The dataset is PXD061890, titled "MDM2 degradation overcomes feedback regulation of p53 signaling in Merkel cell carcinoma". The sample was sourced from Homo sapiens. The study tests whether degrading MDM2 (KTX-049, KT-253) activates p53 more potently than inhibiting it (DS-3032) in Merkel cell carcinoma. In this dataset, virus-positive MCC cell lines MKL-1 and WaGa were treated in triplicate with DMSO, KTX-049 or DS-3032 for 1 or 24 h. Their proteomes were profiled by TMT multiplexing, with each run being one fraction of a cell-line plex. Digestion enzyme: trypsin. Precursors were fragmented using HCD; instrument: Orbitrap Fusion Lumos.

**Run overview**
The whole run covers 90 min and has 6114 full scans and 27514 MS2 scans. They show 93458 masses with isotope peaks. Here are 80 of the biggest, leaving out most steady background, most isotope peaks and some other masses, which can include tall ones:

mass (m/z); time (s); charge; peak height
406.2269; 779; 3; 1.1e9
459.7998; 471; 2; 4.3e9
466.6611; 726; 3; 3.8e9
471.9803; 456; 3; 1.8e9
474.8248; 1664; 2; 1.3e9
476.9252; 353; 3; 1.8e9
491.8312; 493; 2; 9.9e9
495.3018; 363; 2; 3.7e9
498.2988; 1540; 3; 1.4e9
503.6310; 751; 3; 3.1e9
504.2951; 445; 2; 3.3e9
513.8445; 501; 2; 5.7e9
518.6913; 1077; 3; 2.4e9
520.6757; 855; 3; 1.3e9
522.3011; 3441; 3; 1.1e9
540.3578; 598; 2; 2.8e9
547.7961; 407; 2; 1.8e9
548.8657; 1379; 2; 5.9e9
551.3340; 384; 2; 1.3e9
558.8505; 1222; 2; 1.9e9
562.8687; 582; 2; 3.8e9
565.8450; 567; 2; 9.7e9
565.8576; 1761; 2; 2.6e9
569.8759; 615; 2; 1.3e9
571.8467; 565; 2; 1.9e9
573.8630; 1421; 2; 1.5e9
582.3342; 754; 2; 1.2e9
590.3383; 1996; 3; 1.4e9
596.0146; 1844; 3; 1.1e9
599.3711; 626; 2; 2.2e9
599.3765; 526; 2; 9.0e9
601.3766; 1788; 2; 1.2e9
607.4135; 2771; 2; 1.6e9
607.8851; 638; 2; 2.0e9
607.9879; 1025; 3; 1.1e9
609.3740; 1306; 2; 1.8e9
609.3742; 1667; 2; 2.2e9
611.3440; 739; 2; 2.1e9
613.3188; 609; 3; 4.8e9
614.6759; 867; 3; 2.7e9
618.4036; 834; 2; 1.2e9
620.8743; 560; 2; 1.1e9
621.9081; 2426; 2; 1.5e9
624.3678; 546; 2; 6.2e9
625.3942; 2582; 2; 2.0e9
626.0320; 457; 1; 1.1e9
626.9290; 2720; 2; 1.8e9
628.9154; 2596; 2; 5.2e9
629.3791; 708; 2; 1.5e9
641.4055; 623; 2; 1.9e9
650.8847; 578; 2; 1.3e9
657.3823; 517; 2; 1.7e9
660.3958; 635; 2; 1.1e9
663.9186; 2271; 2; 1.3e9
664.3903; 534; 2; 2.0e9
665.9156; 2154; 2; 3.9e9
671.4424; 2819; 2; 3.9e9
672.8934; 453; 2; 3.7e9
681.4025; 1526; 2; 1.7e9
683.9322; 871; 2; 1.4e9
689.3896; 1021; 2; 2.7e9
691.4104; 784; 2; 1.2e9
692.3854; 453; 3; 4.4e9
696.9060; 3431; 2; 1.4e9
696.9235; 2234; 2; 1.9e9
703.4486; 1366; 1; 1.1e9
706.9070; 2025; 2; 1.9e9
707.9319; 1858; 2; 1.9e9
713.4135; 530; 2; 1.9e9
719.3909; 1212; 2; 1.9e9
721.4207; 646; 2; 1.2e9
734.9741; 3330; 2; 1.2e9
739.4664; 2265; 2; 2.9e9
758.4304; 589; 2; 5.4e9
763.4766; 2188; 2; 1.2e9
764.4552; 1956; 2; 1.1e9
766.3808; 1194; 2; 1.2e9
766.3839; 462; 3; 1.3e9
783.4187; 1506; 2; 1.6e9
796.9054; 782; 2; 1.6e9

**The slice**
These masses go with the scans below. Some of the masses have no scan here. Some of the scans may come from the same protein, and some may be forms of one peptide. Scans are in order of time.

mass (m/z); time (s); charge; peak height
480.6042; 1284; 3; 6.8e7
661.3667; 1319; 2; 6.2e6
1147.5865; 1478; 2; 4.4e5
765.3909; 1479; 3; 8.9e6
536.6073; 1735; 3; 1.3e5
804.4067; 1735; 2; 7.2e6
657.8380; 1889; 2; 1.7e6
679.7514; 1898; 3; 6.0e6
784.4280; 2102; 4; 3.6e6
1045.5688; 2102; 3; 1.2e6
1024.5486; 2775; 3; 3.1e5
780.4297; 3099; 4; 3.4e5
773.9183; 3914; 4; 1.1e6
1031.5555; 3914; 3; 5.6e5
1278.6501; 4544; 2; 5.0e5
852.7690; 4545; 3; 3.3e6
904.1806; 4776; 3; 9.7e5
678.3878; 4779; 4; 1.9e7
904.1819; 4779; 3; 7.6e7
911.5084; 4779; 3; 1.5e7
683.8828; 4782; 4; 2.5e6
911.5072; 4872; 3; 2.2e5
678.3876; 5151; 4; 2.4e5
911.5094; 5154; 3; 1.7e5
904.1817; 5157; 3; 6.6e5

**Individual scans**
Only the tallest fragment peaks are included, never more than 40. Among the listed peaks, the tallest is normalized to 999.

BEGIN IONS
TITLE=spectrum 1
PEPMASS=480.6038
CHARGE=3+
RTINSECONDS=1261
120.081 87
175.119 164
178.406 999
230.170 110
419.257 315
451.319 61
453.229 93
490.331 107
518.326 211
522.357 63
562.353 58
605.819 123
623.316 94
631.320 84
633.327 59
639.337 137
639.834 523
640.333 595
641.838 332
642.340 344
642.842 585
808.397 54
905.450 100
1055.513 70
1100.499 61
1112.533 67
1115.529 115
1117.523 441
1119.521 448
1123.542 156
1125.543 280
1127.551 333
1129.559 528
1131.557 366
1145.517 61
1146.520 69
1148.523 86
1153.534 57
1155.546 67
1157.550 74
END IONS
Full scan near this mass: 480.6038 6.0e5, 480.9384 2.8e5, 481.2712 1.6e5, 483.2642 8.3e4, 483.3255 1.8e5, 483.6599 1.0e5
Rank 1: unidentified

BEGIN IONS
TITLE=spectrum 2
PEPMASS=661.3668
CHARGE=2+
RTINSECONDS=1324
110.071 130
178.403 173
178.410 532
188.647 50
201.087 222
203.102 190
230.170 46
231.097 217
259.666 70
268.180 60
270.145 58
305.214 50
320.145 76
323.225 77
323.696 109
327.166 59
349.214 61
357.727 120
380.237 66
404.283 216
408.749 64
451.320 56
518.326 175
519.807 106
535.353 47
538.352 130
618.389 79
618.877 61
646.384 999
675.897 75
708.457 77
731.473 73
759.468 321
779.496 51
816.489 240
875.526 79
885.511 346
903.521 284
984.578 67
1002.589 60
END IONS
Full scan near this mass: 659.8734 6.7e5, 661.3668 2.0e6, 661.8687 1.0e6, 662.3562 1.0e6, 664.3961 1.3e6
Rank 1: [TMTpro]-VNQIGSVTEA
Match confidence: 0.99
Source protein: Gamma-enolase (ENO2, P09104)
Explained peaks: {"201.087": "y2-18", "203.102": "internal TE-28", "231.097": "internal TE", "305.214": "whole tag", "320.145": "y3", "404.283": "b1", "518.326": "b2", "618.389": "a3", "646.384": "b3", "731.473": "a4", "759.468": "b4", "816.489": "b5", "875.526": "a6", "885.511": "b6-18", "903.521": "b6", "984.578": "b7-18", "1002.589": "b7"}

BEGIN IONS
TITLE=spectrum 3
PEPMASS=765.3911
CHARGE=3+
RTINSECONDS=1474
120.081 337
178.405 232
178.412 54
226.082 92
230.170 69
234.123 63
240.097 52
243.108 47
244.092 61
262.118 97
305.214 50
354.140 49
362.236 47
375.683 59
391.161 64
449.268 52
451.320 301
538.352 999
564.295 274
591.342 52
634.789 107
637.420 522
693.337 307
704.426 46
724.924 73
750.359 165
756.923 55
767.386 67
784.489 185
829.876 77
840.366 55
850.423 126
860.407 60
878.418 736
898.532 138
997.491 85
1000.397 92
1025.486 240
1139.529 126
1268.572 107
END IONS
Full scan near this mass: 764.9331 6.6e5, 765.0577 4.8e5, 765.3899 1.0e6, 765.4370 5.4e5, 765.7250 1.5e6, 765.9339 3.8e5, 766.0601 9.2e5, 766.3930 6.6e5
Rank 1: [TMTpro]-GSDEGQFNEQNFVSK[TMTpro]
Match confidence: 0.99
Source protein: 3-oxoacyl-[acyl-carrier-protein] synthase, mitochondrial (OXSM, Q9NWU1)
Explained peaks: {"120.081": "F immonium", "226.082": "internal NE-18", "234.123": "internal FN-28", "243.108": "internal QN", "244.092": "internal NE", "262.118": "internal FN", "305.214": "whole tag", "362.236": "b1", "391.161": "internal FNE", "449.268": "b2", "451.320": "y1", "538.352": "y2", "564.295": "b3", "637.420": "y3", "693.337": "b4", "750.359": "b5", "784.489": "y4", "850.423": "a6", "860.407": "b6-18", "878.418": "b6", "898.532": "y5", "997.491": "a7", "1025.486": "b7", "1139.529": "b8", "1268.572": "b9"}

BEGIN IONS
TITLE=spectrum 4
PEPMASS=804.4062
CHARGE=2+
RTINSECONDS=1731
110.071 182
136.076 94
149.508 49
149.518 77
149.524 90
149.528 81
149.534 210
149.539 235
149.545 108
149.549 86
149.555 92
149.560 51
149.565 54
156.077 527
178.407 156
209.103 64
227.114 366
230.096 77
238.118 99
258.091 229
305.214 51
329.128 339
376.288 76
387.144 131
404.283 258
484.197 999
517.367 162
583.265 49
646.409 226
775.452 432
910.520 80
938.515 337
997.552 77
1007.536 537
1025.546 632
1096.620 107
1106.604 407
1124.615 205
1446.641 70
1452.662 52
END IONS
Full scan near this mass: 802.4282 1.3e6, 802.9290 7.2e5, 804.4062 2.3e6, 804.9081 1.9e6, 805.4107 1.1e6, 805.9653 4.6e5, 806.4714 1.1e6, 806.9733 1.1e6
Rank 1: [TMTpro]-VLEEYSVPC[Carbamidomethyl]AH
Match confidence: 0.99
Source protein: tRNA (34-2'-O)-methyltransferase regulator WDR6 (WDR6, Q9NNW5)
Explained peaks: {"110.071": "H immonium", "136.076": "Y immonium", "156.077": "y1", "209.103": "y2-18", "227.114": "y2", "230.096": "internal PC[Carbamidomethyl]-28", "258.091": "internal PC[Carbamidomethyl]", "305.214": "whole tag", "329.128": "internal PC[Carbamidomethyl]A", "376.288": "a1", "387.144": "y3", "404.283": "b1", "484.197": "y4", "517.367": "b2", "583.265": "y5", "646.409": "b3", "775.452": "b4", "910.520": "a5", "938.515": "b5", "997.552": "a6", "1007.536": "b6-18", "1025.546": "b6", "1096.620": "a7", "1106.604": "b7-18", "1124.615": "b7"}

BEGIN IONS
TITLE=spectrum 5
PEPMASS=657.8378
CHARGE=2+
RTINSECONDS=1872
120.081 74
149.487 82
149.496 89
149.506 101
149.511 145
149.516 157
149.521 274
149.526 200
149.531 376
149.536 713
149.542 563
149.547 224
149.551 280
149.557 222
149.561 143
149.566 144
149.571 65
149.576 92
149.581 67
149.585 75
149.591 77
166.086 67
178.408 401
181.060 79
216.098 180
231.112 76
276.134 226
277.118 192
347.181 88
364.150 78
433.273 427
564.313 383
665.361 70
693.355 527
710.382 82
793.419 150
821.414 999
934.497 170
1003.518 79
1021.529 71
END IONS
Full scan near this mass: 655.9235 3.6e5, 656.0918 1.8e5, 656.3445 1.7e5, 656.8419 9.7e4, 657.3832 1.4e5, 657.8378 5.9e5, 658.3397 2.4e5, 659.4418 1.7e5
Rank 1: [TMTpro]-QMEQISQF
Match confidence: 0.99
Source protein: Transgelin-2 (TAGLN2, P37802) (or a close relative)
Explained peaks: {"120.081": "F immonium", "166.086": "y1", "276.134": "y2-18", "277.118": "y2-17", "364.150": "y3-17", "433.273": "b1", "564.313": "b2", "665.361": "a3", "693.355": "b3", "793.419": "a4", "821.414": "b4", "934.497": "b5", "1003.518": "b6-18", "1021.529": "b6"}

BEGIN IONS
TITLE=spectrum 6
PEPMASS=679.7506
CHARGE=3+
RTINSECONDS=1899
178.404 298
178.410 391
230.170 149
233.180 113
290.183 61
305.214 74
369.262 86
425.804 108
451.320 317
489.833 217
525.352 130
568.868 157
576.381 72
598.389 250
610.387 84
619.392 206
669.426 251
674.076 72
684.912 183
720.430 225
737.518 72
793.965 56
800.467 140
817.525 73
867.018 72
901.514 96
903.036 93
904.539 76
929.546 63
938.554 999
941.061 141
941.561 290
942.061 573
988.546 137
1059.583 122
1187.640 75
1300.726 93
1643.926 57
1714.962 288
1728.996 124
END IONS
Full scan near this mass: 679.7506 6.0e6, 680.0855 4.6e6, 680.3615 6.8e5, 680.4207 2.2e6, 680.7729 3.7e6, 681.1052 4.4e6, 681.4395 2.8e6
Rank 1: [TMTpro]-K[TMTpro]IQASTMAFK[TMTpro]
Match confidence: 0.99
Source protein: Transgelin-2 (TAGLN2, P37802)
Explained peaks: {"305.214": "whole tag", "369.262": "b1^2", "425.804": "b2^2", "451.320": "y1", "489.833": "b3^2", "525.352": "b4^2", "568.868": "b5^2", "598.389": "y2", "610.387": "b6-18^2", "619.392": "b6^2", "669.426": "y3", "674.076": "precursor-17^3", "684.912": "b7^2", "720.430": "b8^2", "737.518": "b1", "793.965": "b9^2", "800.467": "y4", "901.514": "y5", "988.546": "y6", "1059.583": "y7", "1187.640": "y8", "1300.726": "y9"}

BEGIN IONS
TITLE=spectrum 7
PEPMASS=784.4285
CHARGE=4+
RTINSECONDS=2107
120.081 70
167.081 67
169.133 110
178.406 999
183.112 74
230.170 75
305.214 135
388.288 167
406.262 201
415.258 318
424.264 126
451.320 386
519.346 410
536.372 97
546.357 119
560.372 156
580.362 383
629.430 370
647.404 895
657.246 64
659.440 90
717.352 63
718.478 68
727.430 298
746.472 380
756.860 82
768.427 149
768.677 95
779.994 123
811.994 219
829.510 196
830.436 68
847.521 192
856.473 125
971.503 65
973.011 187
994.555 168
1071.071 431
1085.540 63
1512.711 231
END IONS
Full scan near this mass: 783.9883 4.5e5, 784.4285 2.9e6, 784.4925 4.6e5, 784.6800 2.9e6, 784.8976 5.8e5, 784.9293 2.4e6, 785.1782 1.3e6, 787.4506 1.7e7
Rank 1: [TMTpro]-TLQVTM[Oxidation]PVK[TMTpro]PTNDNDEFEK[TMTpro]
Match confidence: 0.99
Source protein: Tudor domain-containing protein 3 (TDRD3, Q9H7E2)
Explained peaks: {"120.081": "F immonium", "305.214": "whole tag", "406.262": "b1", "451.320": "y1", "519.346": "b2", "580.362": "y2", "629.430": "internal PVK[TMTpro]", "647.404": "b3", "657.246": "internal PTNDND", "718.478": "a4", "727.430": "y3", "746.472": "b4", "756.860": "y10^2", "768.427": "precursor-64^4", "768.677": "precursor-64^4+i", "811.994": "b9^2", "829.510": "b5-18", "847.521": "b5", "856.473": "y4", "971.503": "y5", "973.011": "y11^2", "994.555": "b6", "1071.071": "y13^2", "1085.540": "y6", "1512.711": "y10"}

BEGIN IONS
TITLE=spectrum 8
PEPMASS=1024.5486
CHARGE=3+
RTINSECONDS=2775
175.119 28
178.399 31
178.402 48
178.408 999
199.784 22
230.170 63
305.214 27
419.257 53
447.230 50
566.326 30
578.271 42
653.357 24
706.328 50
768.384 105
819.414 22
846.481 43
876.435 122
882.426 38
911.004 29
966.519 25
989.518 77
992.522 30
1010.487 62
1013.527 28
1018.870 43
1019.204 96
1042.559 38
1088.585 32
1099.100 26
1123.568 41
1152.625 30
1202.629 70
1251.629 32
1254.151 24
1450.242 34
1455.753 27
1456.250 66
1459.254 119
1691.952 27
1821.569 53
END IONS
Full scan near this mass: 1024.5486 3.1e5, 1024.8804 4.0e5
Rank 1: [TMTpro]-NFSDNQLQEGK[TMTpro]NVIGLQMGTNR
Match confidence: 0.99
Source protein: Transgelin-2 (TAGLN2, P37802)
Explained peaks: {"175.119": "y1", "305.214": "whole tag", "419.257": "b1", "447.230": "y4", "566.326": "b2", "578.271": "y5", "653.357": "b3", "706.328": "y6", "768.384": "b4", "819.414": "y7", "846.481": "y13^2", "876.435": "y8", "882.426": "b5", "911.004": "y14^2", "966.519": "y15-17^2", "989.518": "y9", "992.522": "b12^2", "1010.487": "b6", "1018.870": "precursor-17^3", "1019.204": "precursor-17^3+i", "1088.585": "y10", "1123.568": "b7", "1152.625": "y18^2", "1202.629": "y11", "1251.629": "b8", "1691.952": "y13"}

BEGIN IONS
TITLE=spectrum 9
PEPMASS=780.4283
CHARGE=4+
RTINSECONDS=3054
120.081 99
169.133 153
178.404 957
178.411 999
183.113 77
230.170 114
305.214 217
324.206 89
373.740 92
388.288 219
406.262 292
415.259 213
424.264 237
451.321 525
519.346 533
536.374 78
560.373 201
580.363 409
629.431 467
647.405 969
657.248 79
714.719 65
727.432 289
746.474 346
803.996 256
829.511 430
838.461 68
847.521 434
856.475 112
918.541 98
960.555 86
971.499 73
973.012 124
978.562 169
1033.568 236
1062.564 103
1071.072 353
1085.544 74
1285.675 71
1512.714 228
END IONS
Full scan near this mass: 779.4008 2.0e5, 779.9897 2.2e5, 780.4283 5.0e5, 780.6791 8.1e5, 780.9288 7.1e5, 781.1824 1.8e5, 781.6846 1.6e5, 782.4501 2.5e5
Against scan 7, this peptide measures about 16.00 Da lighter. The peaks in common include scan 7's y2, y3, y4, y5, y6, y10, y11^2 and y13^2. Moved by the same mass, divided by the ion's charge: that scan's b6 to 978.562, b9^2 to 803.996.
Rank 1: [TMTpro]-TLQVTMPVK[TMTpro]PTNDNDEFEK[TMTpro]
Match confidence: 0.99
Source protein: Tudor domain-containing protein 3 (TDRD3, Q9H7E2)
Explained peaks: {"120.081": "F immonium", "305.214": "whole tag", "406.262": "b1", "451.321": "y1", "519.346": "b2", "580.363": "y2", "629.431": "internal PVK[TMTpro]", "647.405": "b3", "657.248": "internal PTNDND", "727.432": "y3", "746.474": "b4", "803.996": "b9^2", "829.511": "b5-18", "838.461": "y4-18", "847.521": "b5", "856.475": "y4", "960.555": "b6-18", "971.499": "y5", "973.012": "y11^2", "978.562": "b6", "1062.564": "y13-17^2", "1071.072": "y13^2", "1085.544": "y6", "1512.714": "y10"}

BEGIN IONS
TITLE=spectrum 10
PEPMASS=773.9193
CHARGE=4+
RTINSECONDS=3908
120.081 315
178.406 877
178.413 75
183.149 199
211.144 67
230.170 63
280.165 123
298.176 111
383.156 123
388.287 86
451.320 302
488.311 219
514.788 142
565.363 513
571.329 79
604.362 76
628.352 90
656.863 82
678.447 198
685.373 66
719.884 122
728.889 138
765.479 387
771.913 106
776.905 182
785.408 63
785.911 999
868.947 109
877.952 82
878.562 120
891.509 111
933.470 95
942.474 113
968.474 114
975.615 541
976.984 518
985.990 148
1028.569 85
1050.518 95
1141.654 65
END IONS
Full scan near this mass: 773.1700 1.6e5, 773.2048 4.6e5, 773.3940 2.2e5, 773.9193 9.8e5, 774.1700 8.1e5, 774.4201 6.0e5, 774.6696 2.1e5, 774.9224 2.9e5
Rank 1: [TMTpro]-LADSSLHLNGGSNPSESFPLSLNK[TMTpro]
Match confidence: 0.99
Source protein: Mastermind-like protein 1 (MAML1, Q92585)
Explained peaks: {"120.081": "F immonium", "183.149": "internal PL-28", "211.144": "internal PL", "280.165": "internal PLS-18", "298.176": "internal PLS", "451.320": "y1", "488.311": "y6^2", "514.788": "b7^2", "565.363": "y2", "571.329": "b8^2", "604.362": "b3", "628.352": "b9^2", "656.863": "b10^2", "678.447": "y3", "685.373": "b11^2", "719.884": "b12-18^2", "728.889": "b12^2", "765.479": "y4", "776.905": "b13-18^2", "785.911": "b13^2", "868.947": "b15-18^2", "877.952": "b15^2", "878.562": "y5", "891.509": "b6", "933.470": "b16-18^2", "942.474": "b16^2", "975.615": "y6", "976.984": "b17-18^2", "985.990": "b17^2", "1028.569": "b7", "1050.518": "b18-18^2", "1141.654": "b8"}

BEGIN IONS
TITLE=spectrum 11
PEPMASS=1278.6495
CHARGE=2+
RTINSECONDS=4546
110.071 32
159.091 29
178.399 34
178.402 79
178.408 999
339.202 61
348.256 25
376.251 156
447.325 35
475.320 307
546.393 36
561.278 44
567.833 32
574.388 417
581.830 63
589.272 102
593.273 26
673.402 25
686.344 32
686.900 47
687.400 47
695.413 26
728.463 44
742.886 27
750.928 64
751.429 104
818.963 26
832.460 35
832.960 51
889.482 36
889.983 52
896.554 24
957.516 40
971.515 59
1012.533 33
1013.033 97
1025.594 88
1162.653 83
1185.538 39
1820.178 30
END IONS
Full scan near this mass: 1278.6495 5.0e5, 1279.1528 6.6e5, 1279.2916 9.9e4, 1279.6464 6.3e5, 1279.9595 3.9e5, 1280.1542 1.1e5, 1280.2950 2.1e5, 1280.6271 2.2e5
Rank 1: [TMTpro]-AVVPGPAEHPLQYNYTFWY
Match confidence: 0.99
Source protein: Eukaryotic translation initiation factor 4E type 2 (EIF4E2, O60573)
Explained peaks: {"110.071": "H immonium", "159.091": "W immonium", "339.202": "internal PLQ", "348.256": "a1", "376.251": "b1", "447.325": "a2", "475.320": "b2", "546.393": "a3", "574.388": "b3", "581.830": "b9^2", "589.272": "internal PGPAEH", "686.900": "b11^2", "687.400": "b11^2+i", "728.463": "b5", "750.928": "b12^2", "751.429": "b12^2+i", "832.460": "b13^2", "832.960": "b13^2+i", "889.482": "b14^2", "889.983": "b14^2+i", "896.554": "b7", "1012.533": "b16-18^2", "1013.033": "b16-17^2", "1025.594": "b8", "1162.653": "b9"}

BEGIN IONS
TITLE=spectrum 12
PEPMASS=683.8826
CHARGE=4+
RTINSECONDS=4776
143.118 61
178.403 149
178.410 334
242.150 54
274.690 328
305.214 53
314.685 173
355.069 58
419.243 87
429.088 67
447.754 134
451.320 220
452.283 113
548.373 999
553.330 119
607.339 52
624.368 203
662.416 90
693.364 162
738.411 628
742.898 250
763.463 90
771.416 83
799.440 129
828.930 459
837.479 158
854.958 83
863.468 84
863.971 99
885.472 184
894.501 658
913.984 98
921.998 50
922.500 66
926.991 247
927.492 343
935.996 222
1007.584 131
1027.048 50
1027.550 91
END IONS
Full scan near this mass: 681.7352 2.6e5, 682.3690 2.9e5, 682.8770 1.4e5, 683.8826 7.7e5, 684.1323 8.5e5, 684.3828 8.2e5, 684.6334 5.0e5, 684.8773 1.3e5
Rank 1: [TMTpro]-FTANVGIQIVGDDLTVTNPK[TMTpro] and a sodium ion in place of a proton (+21.982 Da), position not fixed by the fragments
Match confidence: 0.90
Source protein: Gamma-enolase (ENO2, P09104)
Explained peaks: {"242.150": "internal IQ", "274.690": "y2^2", "305.214": "whole tag", "451.320": "y1", "452.283": "b1", "548.373": "y2", "553.330": "b2", "624.368": "b3", "662.416": "y3", "693.364": "y10^2", "738.411": "b4", "742.898": "y11^2", "763.463": "y4", "799.440": "y12^2", "837.479": "b5", "854.958": "y13-17^2", "863.468": "y13^2", "863.971": "y13^2+i", "894.501": "b6", "1007.584": "b7"}

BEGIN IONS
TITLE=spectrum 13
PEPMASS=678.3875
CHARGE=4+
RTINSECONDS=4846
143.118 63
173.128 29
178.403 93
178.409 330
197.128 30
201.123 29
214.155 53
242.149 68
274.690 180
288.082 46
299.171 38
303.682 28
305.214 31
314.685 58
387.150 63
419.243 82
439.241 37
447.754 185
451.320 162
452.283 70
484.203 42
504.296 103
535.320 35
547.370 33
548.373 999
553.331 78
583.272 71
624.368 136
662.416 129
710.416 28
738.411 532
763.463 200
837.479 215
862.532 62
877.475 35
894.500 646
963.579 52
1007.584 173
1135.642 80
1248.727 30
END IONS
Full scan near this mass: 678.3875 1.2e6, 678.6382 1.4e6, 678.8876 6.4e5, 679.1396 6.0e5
Relative to scan 12, the neutral mass is about 21.98 Da lighter. Recurring here: scan 12's b5, b6, b7, y1, y2, y2^2, y3 and y4.
Rank 1: [TMTpro]-FTANVGIQIVGDDLTVTNPK[TMTpro]
Match confidence: 0.99
Source protein: Gamma-enolase (ENO2, P09104)
Explained peaks: {"173.128": "internal TV-28", "201.123": "internal TV", "214.155": "internal IQ-28", "242.149": "internal IQ", "274.690": "y2^2", "288.082": "internal GDD", "299.171": "internal GIQ", "305.214": "whole tag", "387.150": "internal VGDD", "451.320": "y1", "452.283": "b1", "535.320": "b2-18", "548.373": "y2", "553.331": "b2", "624.368": "b3", "662.416": "y3", "710.416": "a4", "738.411": "b4", "763.463": "y4", "837.479": "b5", "862.532": "y5", "877.475": "b6-17", "894.500": "b6", "963.579": "y6", "1007.584": "b7", "1135.642": "b8", "1248.727": "b9"}

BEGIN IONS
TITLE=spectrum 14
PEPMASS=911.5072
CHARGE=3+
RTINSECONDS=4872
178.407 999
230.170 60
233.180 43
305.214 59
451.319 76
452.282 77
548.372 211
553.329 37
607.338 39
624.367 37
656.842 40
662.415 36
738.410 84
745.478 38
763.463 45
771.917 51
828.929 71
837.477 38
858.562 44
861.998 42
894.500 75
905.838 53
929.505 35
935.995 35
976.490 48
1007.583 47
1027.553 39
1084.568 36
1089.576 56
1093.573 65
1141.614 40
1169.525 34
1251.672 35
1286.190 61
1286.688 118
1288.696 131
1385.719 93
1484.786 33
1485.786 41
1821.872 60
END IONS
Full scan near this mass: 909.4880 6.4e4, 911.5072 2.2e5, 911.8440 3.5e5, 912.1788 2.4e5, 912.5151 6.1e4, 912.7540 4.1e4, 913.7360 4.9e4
Same neutral mass as scan 12, in a different charge state, but 2 min later. A modification may sit on another residue here, which would move the fragments between the two sites. Recurring here: that scan's b4, b5, b6, b7, y1, y2, y3 and y4.
Rank 1: [TMTpro]-FTANVGIQIVGDDLTVTNPK[TMTpro] and a sodium ion in place of a proton (+21.982 Da), position not fixed by the fragments
Match confidence: 0.90
Source protein: Gamma-enolase (ENO2, P09104)
Explained peaks: {"305.214": "whole tag", "451.319": "y1", "452.282": "b1", "548.372": "y2", "553.329": "b2", "607.338": "y8^2", "624.367": "b3", "662.415": "y3", "738.410": "b4", "763.463": "y4", "837.477": "b5", "894.500": "b6", "905.838": "precursor-17^3", "1007.583": "b7", "1385.719": "y10", "1484.786": "y11", "1485.786": "y11+i"}

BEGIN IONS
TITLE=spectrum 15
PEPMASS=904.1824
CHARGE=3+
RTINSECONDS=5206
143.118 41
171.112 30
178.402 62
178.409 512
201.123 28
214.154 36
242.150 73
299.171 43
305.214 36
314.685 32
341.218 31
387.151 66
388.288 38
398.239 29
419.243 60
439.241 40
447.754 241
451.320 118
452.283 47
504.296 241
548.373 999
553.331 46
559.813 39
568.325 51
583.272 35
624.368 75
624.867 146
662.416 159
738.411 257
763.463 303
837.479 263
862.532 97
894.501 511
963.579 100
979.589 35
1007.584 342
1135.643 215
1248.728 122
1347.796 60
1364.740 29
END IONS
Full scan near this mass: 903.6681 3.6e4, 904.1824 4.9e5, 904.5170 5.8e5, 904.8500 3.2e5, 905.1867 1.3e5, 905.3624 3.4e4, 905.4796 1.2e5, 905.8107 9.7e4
Same neutral mass as scan 13, at another charge, but 6 min later. Shared peaks include scan 13's b8, b9, y1, y2, y3, y4, y5 and y6.
Rank 1: [TMTpro]-FTANVGIQIVGDDLTVTNPK[TMTpro]
Match confidence: 0.99
Source protein: Gamma-enolase (ENO2, P09104)
Explained peaks: {"143.118": "internal GI-28", "171.112": "internal GI", "201.123": "internal TV", "214.154": "internal IQ-28", "242.150": "internal IQ", "299.171": "internal GIQ", "305.214": "whole tag", "341.218": "internal QIV", "387.151": "internal VGDD", "398.239": "internal VGIQ", "451.320": "y1", "452.283": "b1", "548.373": "y2", "553.331": "b2", "624.368": "b3", "662.416": "y3", "738.411": "b4", "763.463": "y4", "837.479": "b5", "862.532": "y5", "894.501": "b6", "963.579": "y6", "979.589": "a7", "1007.584": "b7", "1135.643": "b8", "1248.728": "b9", "1347.796": "b10"}

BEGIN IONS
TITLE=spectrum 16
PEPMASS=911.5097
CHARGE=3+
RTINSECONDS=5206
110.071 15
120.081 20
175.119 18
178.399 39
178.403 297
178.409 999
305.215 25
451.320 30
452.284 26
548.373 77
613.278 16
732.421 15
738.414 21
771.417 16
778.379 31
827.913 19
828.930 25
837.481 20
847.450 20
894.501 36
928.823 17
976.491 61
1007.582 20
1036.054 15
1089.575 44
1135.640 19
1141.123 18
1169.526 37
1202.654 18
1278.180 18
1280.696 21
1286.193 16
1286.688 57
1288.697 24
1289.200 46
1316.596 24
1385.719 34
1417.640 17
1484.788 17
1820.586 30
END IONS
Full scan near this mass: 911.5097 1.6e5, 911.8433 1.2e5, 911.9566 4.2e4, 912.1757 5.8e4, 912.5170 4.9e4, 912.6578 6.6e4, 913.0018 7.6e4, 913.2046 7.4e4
Rank 1: [TMTpro]-FTANVGIQIVGDDLTVTNPK[TMTpro] with a sodium ion in place of a proton (+21.982 Da) (unlocalised)
Match confidence: 0.40
Alternative assignments: another sequence or form (prob. 0.60)
Source protein: Gamma-enolase (ENO2, P09104), if the peptide is right
Explained peaks: {"120.081": "F immonium", "305.215": "whole tag", "451.320": "y1", "452.284": "b1", "548.373": "y2", "738.414": "b4", "837.481": "b5", "894.501": "b6", "1007.582": "b7", "1135.640": "b8", "1141.123": "y19^2", "1385.719": "y10", "1484.788": "y11"}

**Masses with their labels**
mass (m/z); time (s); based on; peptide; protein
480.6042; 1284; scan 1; no label; -
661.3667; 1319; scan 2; [TMTpro]-VNQIGSVTEA; ENO2
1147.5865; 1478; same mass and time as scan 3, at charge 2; [TMTpro]-GSDEGQFNEQNFVSK[TMTpro]; OXSM
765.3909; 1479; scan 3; [TMTpro]-GSDEGQFNEQNFVSK[TMTpro]; OXSM
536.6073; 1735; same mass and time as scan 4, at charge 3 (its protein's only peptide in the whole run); [TMTpro]-VLEEYSVPC[Carbamidomethyl]AH; WDR6 (rests on one peptide)
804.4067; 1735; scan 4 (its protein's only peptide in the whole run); [TMTpro]-VLEEYSVPC[Carbamidomethyl]AH; WDR6 (rests on one peptide)
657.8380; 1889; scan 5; [TMTpro]-QMEQISQF; TAGLN2 (or a close relative)
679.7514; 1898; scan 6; [TMTpro]-K[TMTpro]IQASTMAFK[TMTpro]; TAGLN2
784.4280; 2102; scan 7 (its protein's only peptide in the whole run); [TMTpro]-TLQVTM[Oxidation]PVK[TMTpro]PTNDNDEFEK[TMTpro]; TDRD3 (rests on one peptide)
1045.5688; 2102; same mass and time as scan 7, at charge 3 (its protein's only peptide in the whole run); [TMTpro]-TLQVTM[Oxidation]PVK[TMTpro]PTNDNDEFEK[TMTpro]; TDRD3 (rests on one peptide)
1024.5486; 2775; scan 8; [TMTpro]-NFSDNQLQEGK[TMTpro]NVIGLQMGTNR; TAGLN2
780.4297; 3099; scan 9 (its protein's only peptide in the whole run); [TMTpro]-TLQVTMPVK[TMTpro]PTNDNDEFEK[TMTpro]; TDRD3 (rests on one peptide)
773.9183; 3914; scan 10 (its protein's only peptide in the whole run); [TMTpro]-LADSSLHLNGGSNPSESFPLSLNK[TMTpro]; MAML1 (rests on one peptide)
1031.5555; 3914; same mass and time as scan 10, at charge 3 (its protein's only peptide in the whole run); [TMTpro]-LADSSLHLNGGSNPSESFPLSLNK[TMTpro]; MAML1 (rests on one peptide)
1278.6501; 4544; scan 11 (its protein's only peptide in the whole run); [TMTpro]-AVVPGPAEHPLQYNYTFWY; EIF4E2 (rests on one peptide)
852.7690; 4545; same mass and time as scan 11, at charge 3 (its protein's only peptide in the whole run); [TMTpro]-AVVPGPAEHPLQYNYTFWY; EIF4E2 (rests on one peptide)
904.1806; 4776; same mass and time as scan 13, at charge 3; [TMTpro]-FTANVGIQIVGDDLTVTNPK[TMTpro]; ENO2
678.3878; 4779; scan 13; [TMTpro]-FTANVGIQIVGDDLTVTNPK[TMTpro]; ENO2
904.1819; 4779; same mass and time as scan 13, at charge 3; [TMTpro]-FTANVGIQIVGDDLTVTNPK[TMTpro]; ENO2
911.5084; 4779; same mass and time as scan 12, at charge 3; [TMTpro]-FTANVGIQIVGDDLTVTNPK[TMTpro] with a sodium ion in place of a proton (+21.982 Da); the site is not settled; ENO2
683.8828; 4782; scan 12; [TMTpro]-FTANVGIQIVGDDLTVTNPK[TMTpro] plus a sodium ion in place of a proton (+21.982 Da), site not determined; ENO2
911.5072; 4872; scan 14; [TMTpro]-FTANVGIQIVGDDLTVTNPK[TMTpro] and a sodium ion in place of a proton (+21.982 Da), position not fixed by the fragments; ENO2
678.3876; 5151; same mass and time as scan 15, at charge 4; [TMTpro]-FTANVGIQIVGDDLTVTNPK[TMTpro]; ENO2
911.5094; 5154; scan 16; [TMTpro]-FTANVGIQIVGDDLTVTNPK[TMTpro], carrying a sodium ion in place of a proton (+21.982 Da) at an undetermined site (only a guess); ENO2, if the peptide is right
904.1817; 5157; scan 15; [TMTpro]-FTANVGIQIVGDDLTVTNPK[TMTpro]; ENO2

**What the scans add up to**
- Scans 2, 12, 13, 14 and 15: 2 peptides of Gamma-enolase (ENO2, P09104). These scans cover residues 307-326 and 344-353 of its 434 residues. Scan 16 may belong here too.
- Scans 5, 6 and 8: 3 peptides of Transgelin-2 (TAGLN2, P37802). These scans cover residues 79-96 and 161-182 of its 199 residues. 1 of the peptides could also come from a close relative.